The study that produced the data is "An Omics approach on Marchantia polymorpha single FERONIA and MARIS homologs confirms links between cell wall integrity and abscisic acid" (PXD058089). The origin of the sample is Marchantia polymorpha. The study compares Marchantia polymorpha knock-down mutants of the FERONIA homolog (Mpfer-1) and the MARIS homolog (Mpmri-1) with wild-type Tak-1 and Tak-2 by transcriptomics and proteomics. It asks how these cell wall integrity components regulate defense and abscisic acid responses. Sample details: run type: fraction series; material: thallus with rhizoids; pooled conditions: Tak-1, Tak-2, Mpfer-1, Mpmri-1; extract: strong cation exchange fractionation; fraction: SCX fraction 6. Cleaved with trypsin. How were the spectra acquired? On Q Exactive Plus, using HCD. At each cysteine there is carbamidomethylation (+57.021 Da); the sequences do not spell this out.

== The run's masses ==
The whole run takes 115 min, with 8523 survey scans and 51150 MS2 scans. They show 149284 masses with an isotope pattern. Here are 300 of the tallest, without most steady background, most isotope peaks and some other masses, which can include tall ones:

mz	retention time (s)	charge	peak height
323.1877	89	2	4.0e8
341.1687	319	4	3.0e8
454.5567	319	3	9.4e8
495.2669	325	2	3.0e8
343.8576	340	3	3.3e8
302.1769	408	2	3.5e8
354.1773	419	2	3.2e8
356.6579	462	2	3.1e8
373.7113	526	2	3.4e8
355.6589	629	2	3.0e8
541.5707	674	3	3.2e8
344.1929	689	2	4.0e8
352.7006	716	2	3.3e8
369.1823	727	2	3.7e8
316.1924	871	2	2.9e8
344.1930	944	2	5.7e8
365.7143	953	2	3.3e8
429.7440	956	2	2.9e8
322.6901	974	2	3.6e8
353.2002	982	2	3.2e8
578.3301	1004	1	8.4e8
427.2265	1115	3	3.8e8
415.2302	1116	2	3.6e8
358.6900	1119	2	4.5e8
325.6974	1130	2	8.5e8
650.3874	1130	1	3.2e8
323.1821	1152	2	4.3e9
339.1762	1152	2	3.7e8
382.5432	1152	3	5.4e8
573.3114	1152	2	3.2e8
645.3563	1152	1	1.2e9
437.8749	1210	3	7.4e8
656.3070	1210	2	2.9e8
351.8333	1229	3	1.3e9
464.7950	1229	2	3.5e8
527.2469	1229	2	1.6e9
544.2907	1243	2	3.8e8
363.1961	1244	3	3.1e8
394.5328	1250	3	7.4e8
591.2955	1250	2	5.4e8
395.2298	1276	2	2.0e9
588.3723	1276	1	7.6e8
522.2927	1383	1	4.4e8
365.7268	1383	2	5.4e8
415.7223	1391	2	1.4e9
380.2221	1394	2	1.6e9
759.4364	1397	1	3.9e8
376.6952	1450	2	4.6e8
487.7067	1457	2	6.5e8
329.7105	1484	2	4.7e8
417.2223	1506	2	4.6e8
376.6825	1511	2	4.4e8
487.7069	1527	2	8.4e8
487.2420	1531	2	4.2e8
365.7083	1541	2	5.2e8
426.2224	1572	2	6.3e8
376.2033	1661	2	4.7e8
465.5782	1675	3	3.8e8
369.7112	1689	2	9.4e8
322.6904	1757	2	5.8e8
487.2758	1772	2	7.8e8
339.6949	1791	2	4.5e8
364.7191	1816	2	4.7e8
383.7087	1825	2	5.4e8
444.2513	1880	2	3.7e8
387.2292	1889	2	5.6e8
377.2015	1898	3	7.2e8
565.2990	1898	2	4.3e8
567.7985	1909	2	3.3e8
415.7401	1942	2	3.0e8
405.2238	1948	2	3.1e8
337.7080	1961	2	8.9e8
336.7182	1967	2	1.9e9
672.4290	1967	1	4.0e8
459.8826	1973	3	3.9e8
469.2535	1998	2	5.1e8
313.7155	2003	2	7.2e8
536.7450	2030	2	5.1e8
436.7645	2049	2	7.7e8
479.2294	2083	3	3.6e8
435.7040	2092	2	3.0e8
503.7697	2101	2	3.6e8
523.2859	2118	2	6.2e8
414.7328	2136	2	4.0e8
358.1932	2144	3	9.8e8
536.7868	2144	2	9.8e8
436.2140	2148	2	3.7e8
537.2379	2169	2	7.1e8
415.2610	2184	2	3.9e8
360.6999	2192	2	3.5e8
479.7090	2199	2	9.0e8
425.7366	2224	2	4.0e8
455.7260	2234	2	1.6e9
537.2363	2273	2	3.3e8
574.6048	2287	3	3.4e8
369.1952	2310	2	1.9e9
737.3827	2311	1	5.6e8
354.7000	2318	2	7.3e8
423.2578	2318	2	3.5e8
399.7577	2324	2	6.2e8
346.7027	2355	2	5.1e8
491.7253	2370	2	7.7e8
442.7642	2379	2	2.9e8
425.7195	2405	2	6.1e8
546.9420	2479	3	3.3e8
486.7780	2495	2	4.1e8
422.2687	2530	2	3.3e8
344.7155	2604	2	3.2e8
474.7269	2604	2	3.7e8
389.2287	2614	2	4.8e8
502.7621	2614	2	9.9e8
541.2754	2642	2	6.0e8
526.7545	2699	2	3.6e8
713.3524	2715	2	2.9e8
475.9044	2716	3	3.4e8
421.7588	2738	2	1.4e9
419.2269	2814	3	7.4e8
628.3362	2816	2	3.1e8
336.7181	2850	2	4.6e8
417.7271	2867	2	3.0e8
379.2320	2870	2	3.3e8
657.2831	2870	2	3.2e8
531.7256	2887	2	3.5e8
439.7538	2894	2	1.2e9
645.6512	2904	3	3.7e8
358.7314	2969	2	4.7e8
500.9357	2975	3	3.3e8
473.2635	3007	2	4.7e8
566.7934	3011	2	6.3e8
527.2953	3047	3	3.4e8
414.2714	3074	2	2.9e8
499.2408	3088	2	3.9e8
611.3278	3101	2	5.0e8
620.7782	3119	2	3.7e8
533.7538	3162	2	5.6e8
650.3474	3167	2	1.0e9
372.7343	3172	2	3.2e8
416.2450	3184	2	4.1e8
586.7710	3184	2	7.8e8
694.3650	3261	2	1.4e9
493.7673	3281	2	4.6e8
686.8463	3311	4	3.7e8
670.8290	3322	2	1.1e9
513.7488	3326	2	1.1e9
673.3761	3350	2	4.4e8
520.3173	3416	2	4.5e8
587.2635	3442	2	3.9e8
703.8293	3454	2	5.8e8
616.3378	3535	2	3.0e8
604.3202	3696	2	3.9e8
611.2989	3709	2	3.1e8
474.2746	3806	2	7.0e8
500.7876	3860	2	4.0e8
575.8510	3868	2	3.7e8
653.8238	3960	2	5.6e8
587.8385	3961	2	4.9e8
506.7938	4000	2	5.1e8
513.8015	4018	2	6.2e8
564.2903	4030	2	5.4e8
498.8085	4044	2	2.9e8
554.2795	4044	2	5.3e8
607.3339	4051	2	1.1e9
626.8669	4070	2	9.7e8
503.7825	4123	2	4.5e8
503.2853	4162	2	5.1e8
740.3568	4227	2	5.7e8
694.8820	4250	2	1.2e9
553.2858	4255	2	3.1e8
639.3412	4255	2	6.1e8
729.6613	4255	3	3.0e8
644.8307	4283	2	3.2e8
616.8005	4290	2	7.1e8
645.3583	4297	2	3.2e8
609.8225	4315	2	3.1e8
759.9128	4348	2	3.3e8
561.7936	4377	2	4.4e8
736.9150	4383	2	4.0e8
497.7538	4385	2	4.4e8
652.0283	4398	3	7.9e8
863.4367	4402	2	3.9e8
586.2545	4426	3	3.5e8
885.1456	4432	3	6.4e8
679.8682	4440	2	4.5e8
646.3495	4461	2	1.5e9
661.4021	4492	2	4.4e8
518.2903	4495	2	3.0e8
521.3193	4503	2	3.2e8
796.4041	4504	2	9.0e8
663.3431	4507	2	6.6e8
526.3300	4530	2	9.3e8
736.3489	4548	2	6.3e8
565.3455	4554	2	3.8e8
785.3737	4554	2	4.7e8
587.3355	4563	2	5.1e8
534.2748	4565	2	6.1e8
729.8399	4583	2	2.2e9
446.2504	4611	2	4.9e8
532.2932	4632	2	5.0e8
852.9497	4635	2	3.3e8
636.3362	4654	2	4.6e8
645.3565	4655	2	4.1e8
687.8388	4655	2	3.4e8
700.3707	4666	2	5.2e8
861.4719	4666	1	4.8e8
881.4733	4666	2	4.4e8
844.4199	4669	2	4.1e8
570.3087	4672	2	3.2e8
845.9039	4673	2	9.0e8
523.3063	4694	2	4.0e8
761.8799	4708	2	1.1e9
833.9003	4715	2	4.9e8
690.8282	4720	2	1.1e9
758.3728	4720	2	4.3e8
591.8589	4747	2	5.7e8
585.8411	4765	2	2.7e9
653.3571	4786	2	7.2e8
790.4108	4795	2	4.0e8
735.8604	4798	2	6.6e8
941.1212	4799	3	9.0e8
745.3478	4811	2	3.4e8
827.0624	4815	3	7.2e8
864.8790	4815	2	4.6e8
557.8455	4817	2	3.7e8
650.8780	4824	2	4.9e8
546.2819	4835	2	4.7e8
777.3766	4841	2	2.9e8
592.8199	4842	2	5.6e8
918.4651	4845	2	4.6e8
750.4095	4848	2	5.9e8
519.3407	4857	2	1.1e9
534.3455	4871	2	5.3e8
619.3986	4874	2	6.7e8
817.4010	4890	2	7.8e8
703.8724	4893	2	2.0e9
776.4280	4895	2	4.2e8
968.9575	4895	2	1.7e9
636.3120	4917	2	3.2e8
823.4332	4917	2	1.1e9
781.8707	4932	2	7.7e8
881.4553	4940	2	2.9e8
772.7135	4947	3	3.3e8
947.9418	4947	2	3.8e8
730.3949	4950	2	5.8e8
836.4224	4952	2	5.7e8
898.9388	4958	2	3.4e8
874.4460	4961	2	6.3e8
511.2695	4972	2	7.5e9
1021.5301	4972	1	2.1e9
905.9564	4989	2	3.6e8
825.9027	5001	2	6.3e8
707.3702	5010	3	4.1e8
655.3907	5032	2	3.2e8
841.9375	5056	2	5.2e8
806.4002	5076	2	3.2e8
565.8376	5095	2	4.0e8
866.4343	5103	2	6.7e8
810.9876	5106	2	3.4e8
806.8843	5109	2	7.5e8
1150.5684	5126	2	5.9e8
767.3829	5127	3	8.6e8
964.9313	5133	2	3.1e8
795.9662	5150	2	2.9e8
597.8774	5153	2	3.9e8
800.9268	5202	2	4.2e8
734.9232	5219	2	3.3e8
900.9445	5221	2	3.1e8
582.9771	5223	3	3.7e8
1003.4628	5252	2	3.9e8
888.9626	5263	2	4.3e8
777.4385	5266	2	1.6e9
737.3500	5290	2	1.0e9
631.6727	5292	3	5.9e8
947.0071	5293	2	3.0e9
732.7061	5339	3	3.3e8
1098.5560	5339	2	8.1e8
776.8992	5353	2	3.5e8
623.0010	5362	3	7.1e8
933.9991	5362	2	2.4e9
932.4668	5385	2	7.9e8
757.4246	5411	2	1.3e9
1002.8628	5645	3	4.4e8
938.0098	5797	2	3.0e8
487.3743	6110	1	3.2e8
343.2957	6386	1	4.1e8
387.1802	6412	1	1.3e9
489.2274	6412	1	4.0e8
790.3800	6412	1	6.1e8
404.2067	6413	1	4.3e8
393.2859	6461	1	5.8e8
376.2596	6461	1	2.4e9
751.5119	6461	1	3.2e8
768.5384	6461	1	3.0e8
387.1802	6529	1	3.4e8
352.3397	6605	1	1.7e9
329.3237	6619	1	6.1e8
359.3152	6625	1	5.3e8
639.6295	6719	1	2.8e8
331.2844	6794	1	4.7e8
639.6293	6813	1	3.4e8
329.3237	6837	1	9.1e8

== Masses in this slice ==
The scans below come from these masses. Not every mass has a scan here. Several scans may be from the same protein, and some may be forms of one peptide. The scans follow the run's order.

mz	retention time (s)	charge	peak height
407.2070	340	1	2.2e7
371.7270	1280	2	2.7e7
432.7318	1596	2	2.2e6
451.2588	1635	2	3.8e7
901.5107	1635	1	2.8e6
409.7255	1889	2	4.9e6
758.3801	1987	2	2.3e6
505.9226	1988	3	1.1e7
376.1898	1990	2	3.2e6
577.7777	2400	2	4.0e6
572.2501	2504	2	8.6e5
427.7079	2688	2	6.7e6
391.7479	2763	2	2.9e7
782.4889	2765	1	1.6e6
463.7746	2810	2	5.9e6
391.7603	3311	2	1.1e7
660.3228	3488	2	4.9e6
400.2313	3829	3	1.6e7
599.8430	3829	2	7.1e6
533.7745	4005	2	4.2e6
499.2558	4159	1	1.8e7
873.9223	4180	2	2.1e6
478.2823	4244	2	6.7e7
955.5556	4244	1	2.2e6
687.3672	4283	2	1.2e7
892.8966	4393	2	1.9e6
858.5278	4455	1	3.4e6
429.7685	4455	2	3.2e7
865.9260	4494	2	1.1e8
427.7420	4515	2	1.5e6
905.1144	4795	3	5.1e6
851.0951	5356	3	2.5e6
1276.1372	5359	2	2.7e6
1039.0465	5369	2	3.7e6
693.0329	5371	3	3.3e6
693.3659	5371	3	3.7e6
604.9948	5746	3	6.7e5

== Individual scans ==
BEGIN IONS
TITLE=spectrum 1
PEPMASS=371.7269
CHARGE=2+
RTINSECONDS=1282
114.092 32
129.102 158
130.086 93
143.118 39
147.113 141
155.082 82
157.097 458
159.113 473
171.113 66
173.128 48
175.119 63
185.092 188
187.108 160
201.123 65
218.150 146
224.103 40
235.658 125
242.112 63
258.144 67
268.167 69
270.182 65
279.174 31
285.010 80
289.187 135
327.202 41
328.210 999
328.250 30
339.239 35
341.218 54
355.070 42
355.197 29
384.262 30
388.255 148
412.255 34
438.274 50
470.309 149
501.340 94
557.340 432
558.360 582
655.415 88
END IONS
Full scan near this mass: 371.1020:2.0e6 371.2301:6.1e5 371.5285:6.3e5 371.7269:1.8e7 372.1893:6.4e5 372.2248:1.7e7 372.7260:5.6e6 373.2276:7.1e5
Assigned peaks: 147.113 y_1, 218.150 y_2, 289.187 y_3, 388.255 y_4, 501.340 y_5, 558.360 y_6, 655.415 y_7, 328.210 y_7^2, 185.092 b_2, 242.112 b_3, 355.197 b_4, 129.102 y_1-H2O, 130.086 y_1-NH3, 201.123 y_2-NH3, 224.103 b_3-H2O, 157.097 a_2, 327.202 a_4, 143.118 internal GL-CO, 155.082 internal PG, 171.113 internal GL, 268.167 internal PGL, 270.182 internal GLV, 341.218 internal GLVA, 438.274 internal PGLVA
Peptide: SPGLVAAK
Confidence: 99%

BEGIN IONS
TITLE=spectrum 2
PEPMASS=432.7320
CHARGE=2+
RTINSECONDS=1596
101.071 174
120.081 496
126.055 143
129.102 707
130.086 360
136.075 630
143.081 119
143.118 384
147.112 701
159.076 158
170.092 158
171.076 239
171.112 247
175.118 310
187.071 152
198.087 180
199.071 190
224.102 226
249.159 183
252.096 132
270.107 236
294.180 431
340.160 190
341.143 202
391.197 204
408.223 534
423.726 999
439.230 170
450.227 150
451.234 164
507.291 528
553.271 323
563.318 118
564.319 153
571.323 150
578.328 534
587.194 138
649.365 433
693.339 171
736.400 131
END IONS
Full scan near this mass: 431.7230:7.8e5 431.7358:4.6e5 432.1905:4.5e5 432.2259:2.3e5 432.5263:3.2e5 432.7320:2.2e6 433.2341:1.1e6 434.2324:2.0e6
Assigned peaks: 147.112 y_1, 294.180 y_2, 408.223 y_3, 507.291 y_4, 578.328 y_5, 649.365 y_6, 736.400 y_7, 129.102 y_1-H2O, 130.086 y_1-NH3, 391.197 y_3-NH3, 198.087 b_2-H2O, 199.071 b_2-NH3, 270.107 b_3-NH3, 340.160 b_4-H2O, 341.143 b_4-NH3, 439.230 b_5-H2O, 553.271 b_6-H2O, 101.071 a_1, 423.726 parent-H2O^2, 143.081 internal AA, 143.118 internal AV-CO, 159.076 internal SA, 171.112 internal AV, 120.081 imm(F)
Peptide: QSAAVNFK
Confidence: 99%

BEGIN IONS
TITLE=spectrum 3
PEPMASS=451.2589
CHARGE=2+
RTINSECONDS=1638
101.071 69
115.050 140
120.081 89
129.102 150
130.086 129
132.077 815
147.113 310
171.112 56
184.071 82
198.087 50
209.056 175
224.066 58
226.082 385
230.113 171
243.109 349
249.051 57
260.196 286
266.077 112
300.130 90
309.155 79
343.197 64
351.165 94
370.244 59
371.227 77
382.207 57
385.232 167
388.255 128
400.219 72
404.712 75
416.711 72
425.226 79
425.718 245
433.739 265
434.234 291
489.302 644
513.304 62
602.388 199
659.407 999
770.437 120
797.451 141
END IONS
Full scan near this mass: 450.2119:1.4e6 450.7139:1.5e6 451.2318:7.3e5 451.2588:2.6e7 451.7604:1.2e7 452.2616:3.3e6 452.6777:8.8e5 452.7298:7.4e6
Assigned peaks: 147.113 y_1, 260.196 y_2, 388.255 y_3, 489.302 y_4, 602.388 y_5, 659.407 y_6, 243.109 b_2, 300.130 b_3, 129.102 y_1-H2O, 130.086 y_1-NH3, 370.244 y_3-H2O, 371.227 y_3-NH3, 770.437 y_7-NH3, 385.232 y_7-H2O^2, 226.082 b_2-NH3, 171.112 internal GI, 230.113 internal TQ, 343.197 internal ITQ, 400.219 internal QGIT, 101.071 imm(Q)
Peptide: NQGITQLK
Confidence: 99%

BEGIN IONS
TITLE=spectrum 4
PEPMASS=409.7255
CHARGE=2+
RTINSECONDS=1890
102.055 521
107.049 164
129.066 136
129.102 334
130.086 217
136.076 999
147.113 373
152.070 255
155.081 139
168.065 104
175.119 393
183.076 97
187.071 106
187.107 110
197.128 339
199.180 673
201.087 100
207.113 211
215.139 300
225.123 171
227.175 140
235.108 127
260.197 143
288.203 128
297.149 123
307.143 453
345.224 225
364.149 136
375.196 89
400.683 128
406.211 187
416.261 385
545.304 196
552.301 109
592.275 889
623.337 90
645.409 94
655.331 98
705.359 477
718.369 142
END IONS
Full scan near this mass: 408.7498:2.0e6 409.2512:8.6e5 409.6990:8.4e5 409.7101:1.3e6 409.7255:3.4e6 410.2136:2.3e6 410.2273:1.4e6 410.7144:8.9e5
Assigned peaks: 147.113 y_1, 307.143 y_2, 406.211 y_3, 592.275 y_5, 705.359 y_6, 227.175 b_2, 129.102 y_1-H2O, 130.086 y_1-NH3, 199.180 a_2, 102.055 imm(E)
Peptide: ILGEVCK
Confidence: 85%

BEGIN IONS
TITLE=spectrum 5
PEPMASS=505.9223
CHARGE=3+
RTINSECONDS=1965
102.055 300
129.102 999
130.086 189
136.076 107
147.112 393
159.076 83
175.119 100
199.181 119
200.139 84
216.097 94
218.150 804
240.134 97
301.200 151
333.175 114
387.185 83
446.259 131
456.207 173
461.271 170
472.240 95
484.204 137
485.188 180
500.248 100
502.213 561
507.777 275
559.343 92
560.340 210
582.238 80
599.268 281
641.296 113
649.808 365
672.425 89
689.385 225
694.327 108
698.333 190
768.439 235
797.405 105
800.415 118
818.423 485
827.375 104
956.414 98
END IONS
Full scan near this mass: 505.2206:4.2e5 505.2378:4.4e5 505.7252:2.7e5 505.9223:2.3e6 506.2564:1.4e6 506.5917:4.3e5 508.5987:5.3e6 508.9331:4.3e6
Assigned peaks: 147.112 y_1, 218.150 y_2, 333.175 y_3, 461.271 y_4, 560.340 y_5, 689.385 y_6, 818.423 y_7, 507.777 y_9^2, 694.327 y_12^2, 387.185 b_3, 502.213 b_4, 599.268 b_5, 698.333 b_6, 827.375 b_7, 956.414 b_8, 649.808 b_11^2, 129.102 y_1-H2O, 130.086 y_1-NH3, 200.139 y_2-H2O, 800.415 y_7-H2O, 240.134 b_2-H2O, 484.204 b_4-H2O, 485.188 b_4-NH3, 582.238 b_5-NH3, 641.296 b_11-NH3^2, 500.248 parent-NH3^3, 472.240 internal EVKD, 102.055 imm(E)
Peptide: KEEDPVEEVKDAK
Confidence: 99%

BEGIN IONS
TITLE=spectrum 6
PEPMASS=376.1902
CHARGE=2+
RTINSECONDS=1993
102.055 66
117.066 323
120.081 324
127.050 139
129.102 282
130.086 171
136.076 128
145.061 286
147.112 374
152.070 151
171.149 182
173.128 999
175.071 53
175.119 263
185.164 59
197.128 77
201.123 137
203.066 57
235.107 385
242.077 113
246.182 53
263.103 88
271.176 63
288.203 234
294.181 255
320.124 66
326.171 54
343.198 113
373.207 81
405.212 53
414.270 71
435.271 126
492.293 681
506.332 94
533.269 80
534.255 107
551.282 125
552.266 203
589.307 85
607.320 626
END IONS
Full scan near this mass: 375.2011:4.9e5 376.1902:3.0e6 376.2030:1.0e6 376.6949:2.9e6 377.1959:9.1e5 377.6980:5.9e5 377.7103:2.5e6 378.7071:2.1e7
Assigned peaks: 175.119 y_1, 288.203 y_2, 435.271 y_3, 492.293 y_4, 607.320 y_5, 145.061 b_2, 271.176 y_2-NH3, 589.307 y_5-H2O, 127.050 b_2-H2O, 242.077 b_3-H2O, 117.066 a_2, 175.071 internal SD-CO, 203.066 internal SD, 320.124 internal DGF, 120.081 imm(F)
Peptide: GSDGFLR
Confidence: 99%

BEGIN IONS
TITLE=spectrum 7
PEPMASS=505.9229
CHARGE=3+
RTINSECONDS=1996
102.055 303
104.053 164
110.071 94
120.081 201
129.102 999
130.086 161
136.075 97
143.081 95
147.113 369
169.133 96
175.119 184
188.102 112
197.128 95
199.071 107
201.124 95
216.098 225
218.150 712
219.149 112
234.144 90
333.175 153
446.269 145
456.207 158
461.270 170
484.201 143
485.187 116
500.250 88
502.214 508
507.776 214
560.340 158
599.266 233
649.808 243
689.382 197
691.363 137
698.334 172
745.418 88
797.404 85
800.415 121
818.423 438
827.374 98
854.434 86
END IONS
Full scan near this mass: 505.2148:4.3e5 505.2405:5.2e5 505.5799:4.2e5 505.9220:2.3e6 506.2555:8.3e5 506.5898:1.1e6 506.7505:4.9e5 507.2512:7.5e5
The same precursor as scan 5. Shared peaks include scan 5's y_1, y_2, y_3, y_4, y_5, y_6, y_7 and y_9^2.
Assigned peaks: 147.113 y_1, 218.150 y_2, 333.175 y_3, 461.270 y_4, 560.340 y_5, 689.382 y_6, 818.423 y_7, 507.776 y_9^2, 502.214 b_4, 599.266 b_5, 698.334 b_6, 827.374 b_7, 649.808 b_11^2, 129.102 y_1-H2O, 130.086 y_1-NH3, 201.124 y_2-NH3, 800.415 y_7-H2O, 484.201 b_4-H2O, 485.187 b_4-NH3, 500.250 parent-NH3^3, 169.133 internal PV-CO, 197.128 internal PV, 102.055 imm(E)
Peptide: KEEDPVEEVKDAK
Confidence: 99%

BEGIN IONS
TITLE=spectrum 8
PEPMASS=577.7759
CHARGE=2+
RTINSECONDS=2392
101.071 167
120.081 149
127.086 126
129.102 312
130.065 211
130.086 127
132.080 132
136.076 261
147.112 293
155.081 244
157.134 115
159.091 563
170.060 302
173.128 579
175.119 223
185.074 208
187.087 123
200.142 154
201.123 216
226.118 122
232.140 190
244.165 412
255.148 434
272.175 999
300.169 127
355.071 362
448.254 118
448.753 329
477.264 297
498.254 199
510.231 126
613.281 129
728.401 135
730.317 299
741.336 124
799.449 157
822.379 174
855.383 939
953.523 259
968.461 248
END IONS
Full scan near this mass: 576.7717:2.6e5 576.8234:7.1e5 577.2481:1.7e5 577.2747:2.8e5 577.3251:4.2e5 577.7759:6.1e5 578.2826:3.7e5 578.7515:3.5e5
Assigned peaks: 147.112 y_1, 498.254 y_4, 613.281 y_5, 741.336 y_6, 855.383 y_7, 968.461 y_8, 300.169 b_2, 129.102 y_1-H2O, 130.086 y_1-NH3, 272.175 a_2, 101.071 imm(Q), 136.076 imm(Y), 159.091 imm(W)
Peptide: WINQDSTYK
Confidence: 99%

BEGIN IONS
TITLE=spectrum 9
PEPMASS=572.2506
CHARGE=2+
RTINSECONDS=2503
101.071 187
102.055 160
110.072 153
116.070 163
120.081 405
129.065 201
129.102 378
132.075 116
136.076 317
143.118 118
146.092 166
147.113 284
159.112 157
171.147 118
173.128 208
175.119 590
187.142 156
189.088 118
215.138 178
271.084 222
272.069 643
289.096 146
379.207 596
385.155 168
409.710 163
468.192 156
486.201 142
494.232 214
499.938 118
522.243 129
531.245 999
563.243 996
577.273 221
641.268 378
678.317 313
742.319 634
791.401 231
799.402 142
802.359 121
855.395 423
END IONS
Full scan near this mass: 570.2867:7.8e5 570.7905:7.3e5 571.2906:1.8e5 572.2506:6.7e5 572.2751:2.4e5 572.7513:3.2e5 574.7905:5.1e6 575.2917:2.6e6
Assigned peaks: 175.119 y_1, 379.207 y_3, 494.232 y_4, 641.268 y_5, 742.319 y_6, 855.395 y_7, 289.096 b_2, 577.273 y_5-CH4SO, 678.317 y_6-CH4SO, 791.401 y_7-CH4SO, 271.084 b_2-H2O, 272.069 b_2-NH3, 385.155 b_3-NH3, 486.201 b_4-NH3, 101.071 a_1, 563.243 parent-H2O^2, 187.142 internal LT-CO, 215.138 internal LT, 120.081 imm(F)
Peptide: QCLTM[Oxidation]DGFR
Confidence: 99%

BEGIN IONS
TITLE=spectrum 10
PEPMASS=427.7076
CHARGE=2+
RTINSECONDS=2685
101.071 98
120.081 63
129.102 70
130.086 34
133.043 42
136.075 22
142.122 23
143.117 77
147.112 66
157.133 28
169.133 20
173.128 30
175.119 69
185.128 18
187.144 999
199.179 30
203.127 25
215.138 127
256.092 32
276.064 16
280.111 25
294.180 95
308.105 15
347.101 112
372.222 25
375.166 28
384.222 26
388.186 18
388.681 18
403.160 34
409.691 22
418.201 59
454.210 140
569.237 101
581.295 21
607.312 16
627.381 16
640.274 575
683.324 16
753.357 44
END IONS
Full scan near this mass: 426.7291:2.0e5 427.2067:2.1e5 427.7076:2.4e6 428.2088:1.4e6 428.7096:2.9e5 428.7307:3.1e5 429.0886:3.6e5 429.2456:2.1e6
Assigned peaks: 147.112 y_1, 294.180 y_2, 454.210 y_3, 569.237 y_4, 640.274 y_5, 753.357 y_6, 215.138 b_2, 129.102 y_1-H2O, 130.086 y_1-NH3, 187.144 a_2, 157.133 internal LA-CO, 185.128 internal LA, 276.064 internal DC, 280.111 internal CF-CO, 308.105 internal CF, 347.101 internal ADC, 120.081 imm(F), 133.043 imm(C(cam))
Peptide: TLADCFK
Confidence: 99%

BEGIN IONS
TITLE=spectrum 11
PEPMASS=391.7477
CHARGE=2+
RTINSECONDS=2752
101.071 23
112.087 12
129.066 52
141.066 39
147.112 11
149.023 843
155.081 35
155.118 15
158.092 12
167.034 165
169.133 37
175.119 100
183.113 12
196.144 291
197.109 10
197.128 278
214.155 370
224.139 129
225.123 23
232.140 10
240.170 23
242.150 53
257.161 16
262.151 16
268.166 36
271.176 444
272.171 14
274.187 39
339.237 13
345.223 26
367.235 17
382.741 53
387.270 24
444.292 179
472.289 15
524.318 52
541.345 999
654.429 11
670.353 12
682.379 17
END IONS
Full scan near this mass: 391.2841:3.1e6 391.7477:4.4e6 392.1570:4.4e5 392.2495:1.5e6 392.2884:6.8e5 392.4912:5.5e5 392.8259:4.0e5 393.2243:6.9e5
Assigned peaks: 175.119 y_1, 274.187 y_2, 387.270 y_3, 444.292 y_4, 541.345 y_5, 271.176 y_5^2, 654.429 y_6, 242.150 b_2, 158.092 y_1-NH3, 257.161 y_2-NH3, 524.318 y_5-NH3, 224.139 b_2-H2O, 225.123 b_2-NH3, 101.071 a_1, 214.155 a_2, 382.741 parent-H2O^2, 155.081 internal PG, 268.166 internal LPG, 367.235 internal PGIV, 112.087 imm(R-NH3)
Peptide: QLPGIVR
Confidence: 99%

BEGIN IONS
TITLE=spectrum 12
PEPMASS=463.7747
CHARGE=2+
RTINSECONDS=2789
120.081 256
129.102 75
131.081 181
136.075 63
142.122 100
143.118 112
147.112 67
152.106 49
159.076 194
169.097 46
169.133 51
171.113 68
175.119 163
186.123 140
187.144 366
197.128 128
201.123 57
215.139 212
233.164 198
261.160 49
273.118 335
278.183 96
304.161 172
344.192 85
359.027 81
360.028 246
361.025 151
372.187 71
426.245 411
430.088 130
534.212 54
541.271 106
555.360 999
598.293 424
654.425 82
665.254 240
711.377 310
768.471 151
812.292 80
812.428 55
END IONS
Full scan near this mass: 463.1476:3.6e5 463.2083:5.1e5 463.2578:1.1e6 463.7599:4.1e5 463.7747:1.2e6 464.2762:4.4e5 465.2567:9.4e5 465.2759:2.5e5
Assigned peaks: 175.119 y_1, 555.360 y_5, 278.183 y_5^2, 654.425 y_6, 768.471 y_7, 159.076 b_2, 273.118 b_3, 372.187 b_4, 131.081 a_2, 344.192 a_4
Peptide: SANVPALVR
Confidence: 99%

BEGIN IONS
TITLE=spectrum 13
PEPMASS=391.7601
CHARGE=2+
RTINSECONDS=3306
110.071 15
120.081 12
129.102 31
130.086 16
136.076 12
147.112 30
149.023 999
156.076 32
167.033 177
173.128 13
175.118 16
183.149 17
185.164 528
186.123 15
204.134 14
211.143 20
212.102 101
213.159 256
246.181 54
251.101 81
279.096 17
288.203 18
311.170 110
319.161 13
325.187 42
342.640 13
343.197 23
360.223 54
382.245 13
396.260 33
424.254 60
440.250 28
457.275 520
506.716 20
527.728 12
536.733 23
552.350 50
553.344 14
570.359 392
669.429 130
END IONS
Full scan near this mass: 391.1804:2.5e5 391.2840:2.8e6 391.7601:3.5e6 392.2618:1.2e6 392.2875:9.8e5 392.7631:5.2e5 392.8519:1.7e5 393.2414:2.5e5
Assigned peaks: 147.112 y_1, 246.181 y_2, 360.223 y_3, 457.275 y_4, 570.359 y_5, 669.429 y_6, 213.159 b_2, 129.102 y_1-H2O, 130.086 y_1-NH3, 343.197 y_3-NH3, 440.250 y_4-NH3, 185.164 a_2, 183.149 internal IP-CO, 211.143 internal IP, 212.102 internal PN, 311.170 internal PNV, 325.187 internal IPN, 424.254 internal VIPN
Peptide: IVIPNVK
Confidence: 98%

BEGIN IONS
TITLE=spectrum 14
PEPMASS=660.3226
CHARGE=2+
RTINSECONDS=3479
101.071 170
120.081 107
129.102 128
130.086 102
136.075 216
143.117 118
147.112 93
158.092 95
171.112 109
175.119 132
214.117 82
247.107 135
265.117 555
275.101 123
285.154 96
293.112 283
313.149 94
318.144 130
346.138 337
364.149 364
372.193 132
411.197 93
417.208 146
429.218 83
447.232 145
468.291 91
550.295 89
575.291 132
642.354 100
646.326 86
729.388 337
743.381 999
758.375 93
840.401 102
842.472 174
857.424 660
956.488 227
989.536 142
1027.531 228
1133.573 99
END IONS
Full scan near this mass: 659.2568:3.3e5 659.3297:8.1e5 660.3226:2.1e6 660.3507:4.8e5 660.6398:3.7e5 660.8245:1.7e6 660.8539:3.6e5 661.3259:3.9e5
Assigned peaks: 147.112 y_1, 447.232 y_3, 575.291 y_4, 646.326 y_5, 743.381 y_6, 372.193 y_6^2, 857.424 y_7, 429.218 y_7^2, 956.488 y_8, 1027.531 y_9, 293.112 b_2, 364.149 b_3, 129.102 y_1-H2O, 130.086 y_1-NH3, 840.401 y_7-NH3, 275.101 b_2-H2O, 346.138 b_3-H2O, 265.117 a_2, 143.117 internal AV-CO, 171.112 internal AV, 214.117 internal VN, 285.154 internal AVN, 411.197 internal NPAQ, 101.071 imm(Q), 136.075 imm(Y)
Peptide: EYAVNPAQNWK
Confidence: 99%

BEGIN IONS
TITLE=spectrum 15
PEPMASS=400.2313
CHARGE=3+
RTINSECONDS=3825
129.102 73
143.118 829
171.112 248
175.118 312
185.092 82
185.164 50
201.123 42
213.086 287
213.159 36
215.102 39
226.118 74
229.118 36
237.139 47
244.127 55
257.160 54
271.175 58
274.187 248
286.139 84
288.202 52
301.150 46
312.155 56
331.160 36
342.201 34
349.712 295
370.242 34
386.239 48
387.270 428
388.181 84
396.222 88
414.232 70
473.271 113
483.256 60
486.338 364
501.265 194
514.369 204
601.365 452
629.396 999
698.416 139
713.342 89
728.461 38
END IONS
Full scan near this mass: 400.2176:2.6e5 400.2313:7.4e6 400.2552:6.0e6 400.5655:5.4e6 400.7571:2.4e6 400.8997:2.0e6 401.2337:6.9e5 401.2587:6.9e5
Assigned peaks: 175.118 y_1, 274.187 y_2, 387.270 y_3, 486.338 y_4, 601.365 y_5, 698.416 y_6, 349.712 y_6^2, 244.127 b_2, 331.160 b_3, 388.181 b_4, 501.265 b_5, 713.342 b_7, 257.160 y_2-NH3, 370.242 y_3-NH3, 226.118 b_2-H2O, 483.256 b_5-H2O, 473.271 a_5, 143.118 internal GI-CO, 171.112 internal GI, 185.092 internal PD-CO, 185.164 internal VL-CO, 213.086 internal PD, 213.159 internal VL, 215.102 internal DV, 312.155 internal PDV, 386.239 internal KSGI
Peptide: DKSGIPDVLVR
Confidence: 99%

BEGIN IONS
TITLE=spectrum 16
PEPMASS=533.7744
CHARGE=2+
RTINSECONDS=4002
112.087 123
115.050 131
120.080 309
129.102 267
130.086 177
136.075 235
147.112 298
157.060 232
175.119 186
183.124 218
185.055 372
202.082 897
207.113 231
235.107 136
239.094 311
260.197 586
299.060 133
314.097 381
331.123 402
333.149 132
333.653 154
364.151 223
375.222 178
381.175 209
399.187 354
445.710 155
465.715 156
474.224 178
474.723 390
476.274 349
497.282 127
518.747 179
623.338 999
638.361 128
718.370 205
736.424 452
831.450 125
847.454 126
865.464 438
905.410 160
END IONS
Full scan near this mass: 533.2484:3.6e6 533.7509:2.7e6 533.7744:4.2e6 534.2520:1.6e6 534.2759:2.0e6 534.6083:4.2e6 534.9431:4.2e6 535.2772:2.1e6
Assigned peaks: 147.112 y_1, 260.197 y_2, 375.222 y_3, 476.274 y_4, 623.338 y_5, 736.424 y_6, 865.464 y_7, 202.082 b_2, 331.123 b_3, 129.102 y_1-H2O, 130.086 y_1-NH3, 847.454 y_7-H2O, 185.055 b_2-NH3, 314.097 b_3-NH3, 364.151 internal FTD, 120.080 imm(F)
Peptide: SNELFTDLK
Confidence: 99%

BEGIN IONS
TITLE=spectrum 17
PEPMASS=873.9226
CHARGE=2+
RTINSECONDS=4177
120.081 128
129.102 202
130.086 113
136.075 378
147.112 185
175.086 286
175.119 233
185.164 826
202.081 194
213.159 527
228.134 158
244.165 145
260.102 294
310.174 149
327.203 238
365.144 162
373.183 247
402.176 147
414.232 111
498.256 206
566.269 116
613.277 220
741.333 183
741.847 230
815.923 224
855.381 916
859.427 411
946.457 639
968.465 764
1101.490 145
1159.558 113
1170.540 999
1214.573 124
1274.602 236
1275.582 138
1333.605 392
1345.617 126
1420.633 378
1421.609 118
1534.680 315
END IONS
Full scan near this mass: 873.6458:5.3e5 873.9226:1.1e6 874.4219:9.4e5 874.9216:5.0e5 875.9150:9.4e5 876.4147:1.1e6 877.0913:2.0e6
Compared with scan 8, this peptide measures about 592.29 Da heavier. Shared peaks include scan 8's y_1, y_4, y_5, y_6, y_7 and y_8.
Assigned peaks: 147.112 y_1, 310.174 y_2, 498.256 y_4, 613.277 y_5, 741.333 y_6, 855.381 y_7, 968.465 y_8, 1170.540 y_9, 1333.605 y_10, 1420.633 y_11, 1534.680 y_12, 213.159 b_2, 327.203 b_3, 414.232 b_4, 129.102 y_1-H2O, 130.086 y_1-NH3, 185.164 a_2, 202.081 internal NS, 228.134 internal LN, 365.144 internal NSY, 136.075 imm(Y)
Peptide: VLNSYW[Oxidation]INQDSTYK
Confidence: 90%

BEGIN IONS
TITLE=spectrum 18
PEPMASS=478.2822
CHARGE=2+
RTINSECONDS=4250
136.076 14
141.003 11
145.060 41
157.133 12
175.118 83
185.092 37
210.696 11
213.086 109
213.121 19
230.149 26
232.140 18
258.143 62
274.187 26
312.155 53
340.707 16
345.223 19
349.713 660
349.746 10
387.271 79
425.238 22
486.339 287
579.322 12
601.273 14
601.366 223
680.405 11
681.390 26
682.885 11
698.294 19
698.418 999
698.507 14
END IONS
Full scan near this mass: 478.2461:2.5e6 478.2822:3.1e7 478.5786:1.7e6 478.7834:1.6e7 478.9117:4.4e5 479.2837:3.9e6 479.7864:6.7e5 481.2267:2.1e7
Relative to scan 15, this peptide measures about 243.12 Da lighter. Recurring here: that scan's y_1, y_2, y_3, y_4, y_5, y_6 and y_6^2. Moved by the same mass: scan 15's b_4 to 145.060 (b_2 here), b_5 to 258.143 (b_3 here).
Assigned peaks: 175.118 y_1, 274.187 y_2, 387.271 y_3, 486.339 y_4, 601.366 y_5, 698.418 y_6, 349.713 y_6^2, 145.060 b_2, 258.143 b_3, 680.405 y_6-H2O, 681.390 y_6-NH3, 340.707 y_6-H2O^2, 230.149 a_3, 185.092 internal PD-CO, 213.086 internal PD, 312.155 internal PDV, 425.238 internal IPDV
Peptide: SGIPDVLVR
Confidence: 99%

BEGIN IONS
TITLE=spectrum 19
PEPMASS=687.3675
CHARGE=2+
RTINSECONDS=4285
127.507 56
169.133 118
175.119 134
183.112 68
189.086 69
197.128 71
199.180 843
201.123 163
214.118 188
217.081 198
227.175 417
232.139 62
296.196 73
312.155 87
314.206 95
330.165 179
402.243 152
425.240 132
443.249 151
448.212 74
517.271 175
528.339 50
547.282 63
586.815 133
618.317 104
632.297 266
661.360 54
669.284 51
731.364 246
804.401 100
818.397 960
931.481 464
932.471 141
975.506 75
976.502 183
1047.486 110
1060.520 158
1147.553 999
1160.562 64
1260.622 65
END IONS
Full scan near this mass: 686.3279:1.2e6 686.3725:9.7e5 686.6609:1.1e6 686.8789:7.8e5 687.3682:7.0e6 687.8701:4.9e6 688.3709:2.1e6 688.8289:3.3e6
Assigned peaks: 175.119 y_1, 402.243 y_3, 517.271 y_4, 632.297 y_5, 731.364 y_6, 818.397 y_7, 931.481 y_8, 1060.520 y_9, 1147.553 y_10, 227.175 b_2, 314.206 b_3, 443.249 b_4, 296.196 b_3-H2O, 425.240 b_4-H2O, 199.180 a_2, 183.112 internal LS-H2O, 189.086 internal SE-CO, 201.123 internal LS, 217.081 internal SE, 312.155 internal LSE-H2O, 330.165 internal LSE
Peptide: LLSELSVDDQVR
Confidence: 99%

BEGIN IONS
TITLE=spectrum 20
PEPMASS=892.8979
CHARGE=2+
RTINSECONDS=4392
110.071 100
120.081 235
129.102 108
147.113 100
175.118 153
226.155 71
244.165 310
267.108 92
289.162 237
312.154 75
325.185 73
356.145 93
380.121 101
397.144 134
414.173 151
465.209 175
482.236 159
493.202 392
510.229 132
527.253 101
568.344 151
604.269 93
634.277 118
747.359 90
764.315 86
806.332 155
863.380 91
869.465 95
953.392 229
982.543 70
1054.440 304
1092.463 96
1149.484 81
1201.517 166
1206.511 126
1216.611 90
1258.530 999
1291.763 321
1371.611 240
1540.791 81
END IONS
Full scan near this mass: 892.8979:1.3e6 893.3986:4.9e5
Assigned peaks: 175.118 y_1, 289.162 y_3, 604.269 y_6, 806.332 y_8, 953.392 y_9, 1054.440 y_10, 1201.517 y_11, 1258.530 y_12, 1371.611 y_13, 414.173 b_5, 527.253 b_6, 397.144 b_5-NH3, 510.229 b_6-NH3, 120.081 imm(F)
Peptide: GGGNQIGFTFSDEADGGR
Confidence: 99%

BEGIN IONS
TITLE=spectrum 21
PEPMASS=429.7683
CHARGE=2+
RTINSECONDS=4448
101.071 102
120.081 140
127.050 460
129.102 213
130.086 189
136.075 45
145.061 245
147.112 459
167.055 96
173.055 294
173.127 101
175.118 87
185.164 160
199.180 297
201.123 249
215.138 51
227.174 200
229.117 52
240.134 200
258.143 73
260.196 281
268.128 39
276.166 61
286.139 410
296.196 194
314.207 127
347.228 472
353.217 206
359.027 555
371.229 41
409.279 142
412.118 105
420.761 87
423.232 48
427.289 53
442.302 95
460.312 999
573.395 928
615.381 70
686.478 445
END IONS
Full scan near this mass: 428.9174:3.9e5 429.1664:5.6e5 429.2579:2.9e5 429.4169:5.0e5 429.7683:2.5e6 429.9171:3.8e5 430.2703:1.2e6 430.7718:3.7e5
Assigned peaks: 147.112 y_1, 260.196 y_2, 347.228 y_3, 460.312 y_4, 573.395 y_5, 686.478 y_6, 173.055 b_2, 286.139 b_3, 129.102 y_1-H2O, 130.086 y_1-NH3, 442.302 y_4-H2O, 268.128 b_3-H2O, 145.061 a_2, 258.143 a_3, 420.761 parent-H2O^2, 173.127 internal LS-CO, 199.180 internal LL-CO, 201.123 internal LS, 227.174 internal LL, 229.117 internal DL, 296.196 internal LLS-H2O, 314.207 internal LLS, 427.289 internal LLLS
Peptide: GDLLLSIK
Confidence: 99%

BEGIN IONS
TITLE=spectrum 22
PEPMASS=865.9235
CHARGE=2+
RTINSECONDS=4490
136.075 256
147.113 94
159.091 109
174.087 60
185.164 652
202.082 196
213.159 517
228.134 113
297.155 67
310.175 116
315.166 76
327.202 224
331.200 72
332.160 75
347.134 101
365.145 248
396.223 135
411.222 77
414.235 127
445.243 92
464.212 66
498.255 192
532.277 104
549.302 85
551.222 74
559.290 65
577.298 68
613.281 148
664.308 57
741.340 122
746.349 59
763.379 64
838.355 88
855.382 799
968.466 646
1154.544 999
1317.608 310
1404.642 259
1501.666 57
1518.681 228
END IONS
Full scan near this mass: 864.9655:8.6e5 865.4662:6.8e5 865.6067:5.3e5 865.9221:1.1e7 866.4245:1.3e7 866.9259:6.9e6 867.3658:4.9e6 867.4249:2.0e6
Against scan 17, the neutral mass is about 16.00 Da lighter. Shared peaks include scan 17's b_4, y_1, y_2, y_4, y_5, y_6, y_7 and y_8. Moved by the same mass: scan 17's y_9 to 1154.544, y_10 to 1317.608, y_11 to 1404.642, y_12 to 1518.681.
Assigned peaks: 147.113 y_1, 310.175 y_2, 411.222 y_3, 498.255 y_4, 613.281 y_5, 741.340 y_6, 855.382 y_7, 968.466 y_8, 1154.544 y_9, 1317.608 y_10, 1404.642 y_11, 1518.681 y_12, 213.159 b_2, 327.202 b_3, 414.235 b_4, 577.298 b_5, 763.379 b_6, 838.355 y_7-NH3, 1501.666 y_12-NH3, 396.223 b_4-H2O, 559.290 b_5-H2O, 746.349 b_6-NH3, 185.164 a_2, 549.302 a_5, 174.087 internal NS-CO, 202.082 internal NS, 228.134 internal LN, 297.155 internal LNS-H2O, 315.166 internal LNS, 347.134 internal NSY-H2O, 365.145 internal NSY, 551.222 internal NSYW, 136.075 imm(Y), 159.091 imm(W)
Peptide: VLNSYWINQDSTYK
Confidence: 99%

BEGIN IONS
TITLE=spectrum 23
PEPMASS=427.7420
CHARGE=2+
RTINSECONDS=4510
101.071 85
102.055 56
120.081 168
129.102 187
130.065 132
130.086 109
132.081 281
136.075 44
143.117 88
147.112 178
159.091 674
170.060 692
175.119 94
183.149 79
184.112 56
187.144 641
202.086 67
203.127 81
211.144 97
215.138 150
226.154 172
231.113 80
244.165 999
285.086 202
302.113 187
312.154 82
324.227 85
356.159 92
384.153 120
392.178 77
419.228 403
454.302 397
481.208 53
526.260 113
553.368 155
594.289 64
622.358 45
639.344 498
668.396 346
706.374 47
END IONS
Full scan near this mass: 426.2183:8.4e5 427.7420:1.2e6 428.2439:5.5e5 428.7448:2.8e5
Assigned peaks: 147.112 y_1, 244.165 y_2, 454.302 y_4, 553.368 y_5, 668.396 y_6, 302.113 b_2, 129.102 y_1-H2O, 130.086 y_1-NH3, 226.154 y_2-H2O, 419.228 parent-NH3^2, 183.149 internal PL-CO, 211.144 internal PL, 312.154 internal DVP, 159.091 imm(W)
Peptide: WDVPLPK
Confidence: 99%

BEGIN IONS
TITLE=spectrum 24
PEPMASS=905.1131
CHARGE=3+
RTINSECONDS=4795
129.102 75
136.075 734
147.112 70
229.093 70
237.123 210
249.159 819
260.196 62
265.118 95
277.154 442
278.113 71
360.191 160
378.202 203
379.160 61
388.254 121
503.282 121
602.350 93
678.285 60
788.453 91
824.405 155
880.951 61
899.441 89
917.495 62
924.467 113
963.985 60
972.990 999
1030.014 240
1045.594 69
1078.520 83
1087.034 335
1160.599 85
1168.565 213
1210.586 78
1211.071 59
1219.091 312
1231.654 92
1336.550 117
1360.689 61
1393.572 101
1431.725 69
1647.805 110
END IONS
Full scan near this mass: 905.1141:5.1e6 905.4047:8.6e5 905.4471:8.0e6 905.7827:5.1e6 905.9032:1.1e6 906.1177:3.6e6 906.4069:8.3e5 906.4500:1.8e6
Assigned peaks: 147.112 y_1, 260.196 y_2, 388.254 y_3, 503.282 y_4, 602.350 y_5, 788.453 y_7, 917.495 y_8, 1045.594 y_9, 1231.654 y_11, 1360.689 y_12, 1431.725 y_13, 1647.805 y_15, 824.405 y_15^2, 880.951 y_16^2, 924.467 y_17^2, 972.990 y_18^2, 1030.014 y_19^2, 1087.034 y_20^2, 1168.565 y_21^2, 1219.091 y_22^2, 277.154 b_2, 378.202 b_3, 129.102 y_1-H2O, 963.985 y_18-H2O^2, 1078.520 y_20-NH3^2, 1210.586 y_22-NH3^2, 360.191 b_3-H2O, 249.159 a_2, 899.441 parent-NH3^3, 229.093 internal NN, 237.123 internal TY-CO, 265.118 internal TY, 278.113 internal YN, 379.160 internal TYN, 136.075 imm(Y)
Peptide: YLTYNNPSLSEAEADKESVVDQLK
Confidence: 99%

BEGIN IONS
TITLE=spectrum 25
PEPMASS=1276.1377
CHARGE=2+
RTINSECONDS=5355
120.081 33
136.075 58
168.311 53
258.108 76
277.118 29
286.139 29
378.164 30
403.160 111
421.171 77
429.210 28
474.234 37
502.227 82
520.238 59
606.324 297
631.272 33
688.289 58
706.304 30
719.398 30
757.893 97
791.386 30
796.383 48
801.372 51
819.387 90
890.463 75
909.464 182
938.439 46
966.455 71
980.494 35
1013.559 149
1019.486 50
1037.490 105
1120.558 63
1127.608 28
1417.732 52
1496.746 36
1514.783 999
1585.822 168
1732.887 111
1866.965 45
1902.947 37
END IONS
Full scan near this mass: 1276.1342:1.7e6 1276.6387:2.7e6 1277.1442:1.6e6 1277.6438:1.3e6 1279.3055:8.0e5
Assigned peaks: 606.324 y_5, 890.463 y_8, 1120.558 y_10, 1417.732 y_13, 1514.783 y_14, 757.893 y_14^2, 1585.822 y_15, 1732.887 y_16, 258.108 b_2, 421.171 b_3, 520.238 b_4, 706.304 b_6, 819.387 b_7, 966.455 b_8, 1037.490 b_9, 403.160 b_3-H2O, 502.227 b_4-H2O, 631.272 b_5-H2O, 688.289 b_6-H2O, 801.372 b_7-H2O, 1019.486 b_9-H2O, 286.139 internal VEG, 120.081 imm(F), 136.075 imm(Y)
Peptide: EQYVEGLFAPPTVTEGNIPSQFK
Confidence: 99%

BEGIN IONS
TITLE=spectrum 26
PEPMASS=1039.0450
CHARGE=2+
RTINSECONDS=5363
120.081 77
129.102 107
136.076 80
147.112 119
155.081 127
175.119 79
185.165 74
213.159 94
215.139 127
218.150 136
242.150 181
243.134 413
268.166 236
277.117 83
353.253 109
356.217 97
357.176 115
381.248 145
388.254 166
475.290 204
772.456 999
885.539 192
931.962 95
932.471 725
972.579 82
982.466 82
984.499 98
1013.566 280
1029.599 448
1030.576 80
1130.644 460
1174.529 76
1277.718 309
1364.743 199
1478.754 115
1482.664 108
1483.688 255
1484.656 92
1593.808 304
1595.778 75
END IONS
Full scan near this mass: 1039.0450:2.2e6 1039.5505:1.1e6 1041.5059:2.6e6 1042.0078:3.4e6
Assigned peaks: 147.112 y_1, 218.150 y_2, 388.254 y_4, 475.290 y_5, 772.456 y_8, 885.539 y_9, 972.579 y_10, 1029.599 y_11, 1130.644 y_12, 1277.718 y_13, 1364.743 y_14, 1593.808 y_16, 243.134 b_2, 356.217 b_3, 129.102 y_1-H2O, 1174.529 b_11-H2O, 215.139 a_2, 242.150 internal LQ, 357.176 internal LQD, 120.081 imm(F)
Peptide: LELQDNSFTGSLPSLSGLAK
Confidence: 99%

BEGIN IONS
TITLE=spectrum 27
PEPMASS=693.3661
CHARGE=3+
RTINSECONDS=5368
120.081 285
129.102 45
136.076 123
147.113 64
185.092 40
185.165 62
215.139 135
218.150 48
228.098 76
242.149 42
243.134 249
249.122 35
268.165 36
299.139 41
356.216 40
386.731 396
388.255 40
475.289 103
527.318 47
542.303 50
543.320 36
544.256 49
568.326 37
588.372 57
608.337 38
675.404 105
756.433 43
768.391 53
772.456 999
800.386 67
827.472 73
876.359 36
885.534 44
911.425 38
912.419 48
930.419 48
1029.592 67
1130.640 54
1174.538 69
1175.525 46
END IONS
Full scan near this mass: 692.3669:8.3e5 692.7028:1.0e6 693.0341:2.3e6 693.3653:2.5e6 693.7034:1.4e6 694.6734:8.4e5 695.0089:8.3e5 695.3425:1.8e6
Assigned peaks: 147.113 y_1, 218.150 y_2, 388.255 y_4, 475.289 y_5, 588.372 y_6, 675.404 y_7, 772.456 y_8, 386.731 y_8^2, 885.534 y_9, 1029.592 y_11, 1130.640 y_12, 243.134 b_2, 356.216 b_3, 129.102 y_1-H2O, 930.419 b_8-NH3, 1174.538 b_11-H2O, 1175.525 b_11-NH3, 215.139 a_2, 185.092 internal PS, 242.149 internal LQ, 249.122 internal FT, 120.081 imm(F)
Peptide: LELQDNSFTGSLPSLSGLAK as its M+1 isotope
Confidence: 99%

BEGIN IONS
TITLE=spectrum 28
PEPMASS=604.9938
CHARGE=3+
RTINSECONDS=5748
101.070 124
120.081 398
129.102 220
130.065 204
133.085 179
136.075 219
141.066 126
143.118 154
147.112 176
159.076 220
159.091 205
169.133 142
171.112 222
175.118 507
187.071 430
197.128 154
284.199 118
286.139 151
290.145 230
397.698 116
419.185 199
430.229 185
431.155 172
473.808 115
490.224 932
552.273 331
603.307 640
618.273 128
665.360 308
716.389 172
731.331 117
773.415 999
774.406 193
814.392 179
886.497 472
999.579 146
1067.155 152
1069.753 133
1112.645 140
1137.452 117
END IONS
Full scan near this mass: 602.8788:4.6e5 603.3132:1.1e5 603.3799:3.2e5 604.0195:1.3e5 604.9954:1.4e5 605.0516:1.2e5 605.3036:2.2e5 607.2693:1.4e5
Assigned peaks: 175.118 y_1, 290.145 y_2, 419.185 y_3, 490.224 y_4, 603.307 y_5, 716.389 y_6, 773.415 y_7, 886.497 y_8, 999.579 y_9, 187.071 b_2, 286.139 b_3, 814.392 b_8, 159.076 a_2, 143.118 internal LG-CO, 171.112 internal LG, 101.070 imm(Q)
Peptide: GEVGTEQLLLGLIAEDR
Confidence: 99%

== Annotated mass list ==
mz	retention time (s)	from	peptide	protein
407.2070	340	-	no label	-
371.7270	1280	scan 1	SPGLVAAK	Plastid lipid-associated protein/fibrillin conserved domain-containing protein (A0A176W8V6)
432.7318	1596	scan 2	QSAAVNFK	Importin N-terminal domain-containing protein (A0A176W7M5)
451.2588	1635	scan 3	NQGITQLK	Ribosomal protein L15 (A0A176VJD1)
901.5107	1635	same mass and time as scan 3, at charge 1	NQGITQLK	Ribosomal protein L15 (A0A176VJD1)
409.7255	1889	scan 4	ILGEVCK	Importin N-terminal domain-containing protein (A0A176W7M5)
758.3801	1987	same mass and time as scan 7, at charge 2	KEEDPVEEVKDAK	Importin N-terminal domain-containing protein (A0A176W7M5)
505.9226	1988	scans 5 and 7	KEEDPVEEVKDAK	Importin N-terminal domain-containing protein (A0A176W7M5)
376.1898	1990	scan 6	GSDGFLR	Clp R domain-containing protein (A0A176VLV1)
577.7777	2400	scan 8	WINQDSTYK	Ribosomal protein L15 (A0A176VJD1)
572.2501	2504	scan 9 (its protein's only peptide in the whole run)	QCLTM[Oxidation]DGFR	Histone deacetylase domain-containing protein (A0A176WGE3) (rests on one peptide)
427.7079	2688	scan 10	TLADCFK	Importin N-terminal domain-containing protein (A0A176W7M5)
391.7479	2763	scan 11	QLPGIVR	Ribosomal protein L15 (A0A176VJD1)
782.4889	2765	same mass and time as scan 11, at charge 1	QLPGIVR	Ribosomal protein L15 (A0A176VJD1)
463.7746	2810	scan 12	SANVPALVR	Importin N-terminal domain-containing protein (A0A176W7M5)
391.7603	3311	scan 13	IVIPNVK	Importin N-terminal domain-containing protein (A0A176W7M5)
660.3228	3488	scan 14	EYAVNPAQNWK	Importin N-terminal domain-containing protein (A0A176W7M5)
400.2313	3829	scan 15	DKSGIPDVLVR	Plastid lipid-associated protein/fibrillin conserved domain-containing protein (A0A176W8V6)
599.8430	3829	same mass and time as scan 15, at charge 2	DKSGIPDVLVR	Plastid lipid-associated protein/fibrillin conserved domain-containing protein (A0A176W8V6)
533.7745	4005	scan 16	SNELFTDLK	Importin N-terminal domain-containing protein (A0A176W7M5)
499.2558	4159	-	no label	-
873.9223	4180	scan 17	VLNSYW[Oxidation]INQDSTYK	Ribosomal protein L15 (A0A176VJD1)
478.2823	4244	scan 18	SGIPDVLVR	Plastid lipid-associated protein/fibrillin conserved domain-containing protein (A0A176W8V6)
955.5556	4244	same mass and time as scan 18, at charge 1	SGIPDVLVR	Plastid lipid-associated protein/fibrillin conserved domain-containing protein (A0A176W8V6)
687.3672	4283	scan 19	LLSELSVDDQVR	Importin N-terminal domain-containing protein (A0A176W7M5)
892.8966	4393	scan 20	GGGNQIGFTFSDEADGGR	Clp R domain-containing protein (A0A176VLV1)
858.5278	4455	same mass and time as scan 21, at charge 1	GDLLLSIK	Plastid lipid-associated protein/fibrillin conserved domain-containing protein (A0A176W8V6)
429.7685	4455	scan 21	GDLLLSIK	Plastid lipid-associated protein/fibrillin conserved domain-containing protein (A0A176W8V6)
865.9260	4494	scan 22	VLNSYWINQDSTYK	Ribosomal protein L15 (A0A176VJD1)
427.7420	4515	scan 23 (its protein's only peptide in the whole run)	WDVPLPK	Ribosome biogenesis protein NSA2 homolog (A0A176WG08) (rests on one peptide)
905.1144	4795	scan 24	YLTYNNPSLSEAEADKESVVDQLK	Importin N-terminal domain-containing protein (A0A176W7M5)
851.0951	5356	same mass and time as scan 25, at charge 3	EQYVEGLFAPPTVTEGNIPSQFK	Plastid lipid-associated protein/fibrillin conserved domain-containing protein (A0A176W8V6)
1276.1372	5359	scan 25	EQYVEGLFAPPTVTEGNIPSQFK	Plastid lipid-associated protein/fibrillin conserved domain-containing protein (A0A176W8V6)
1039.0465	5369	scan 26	LELQDNSFTGSLPSLSGLAK	non-specific serine/threonine protein kinase (A0A176WNW1)
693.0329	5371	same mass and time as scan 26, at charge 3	LELQDNSFTGSLPSLSGLAK	non-specific serine/threonine protein kinase (A0A176WNW1)
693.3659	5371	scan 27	LELQDNSFTGSLPSLSGLAK as its M+1 isotope	non-specific serine/threonine protein kinase (A0A176WNW1)
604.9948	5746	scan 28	GEVGTEQLLLGLIAEDR	Clp R domain-containing protein (A0A176VLV1)

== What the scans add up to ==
- Scans 1, 15, 18, 21 and 25: 5 peptides of Plastid lipid-associated protein/fibrillin conserved domain-containing protein (AXG93_4548s1220, A0A176W8V6). These scans cover residues 86-93, 149-156, 214-236 and 287-297 of its 316 residues.
- Scans 2, 4, 5, 7, 10, 12, 13, 14, 16, 19 and 24: 10 peptides of Importin N-terminal domain-containing protein (AXG93_3678s1050, A0A176W7M5). These scans cover residues 10-16, 49-68, 171-179, 250-273, 351-357, 419-429, 596-602, 693-701 and 905-917 of its 1020 residues.
- Scans 3, 8, 11, 17 and 22: 4 peptides of Ribosomal protein L15 (AXG93_1130s1390, A0A176VJD1). These scans cover residues 32-38, 86-93 and 115-128 of its 204 residues.
- Scans 6, 20 and 28: 3 peptides of Clp R domain-containing protein (AXG93_3988s1100, A0A176VLV1). These scans cover residues 152-175 and 846-863 of its 1012 residues.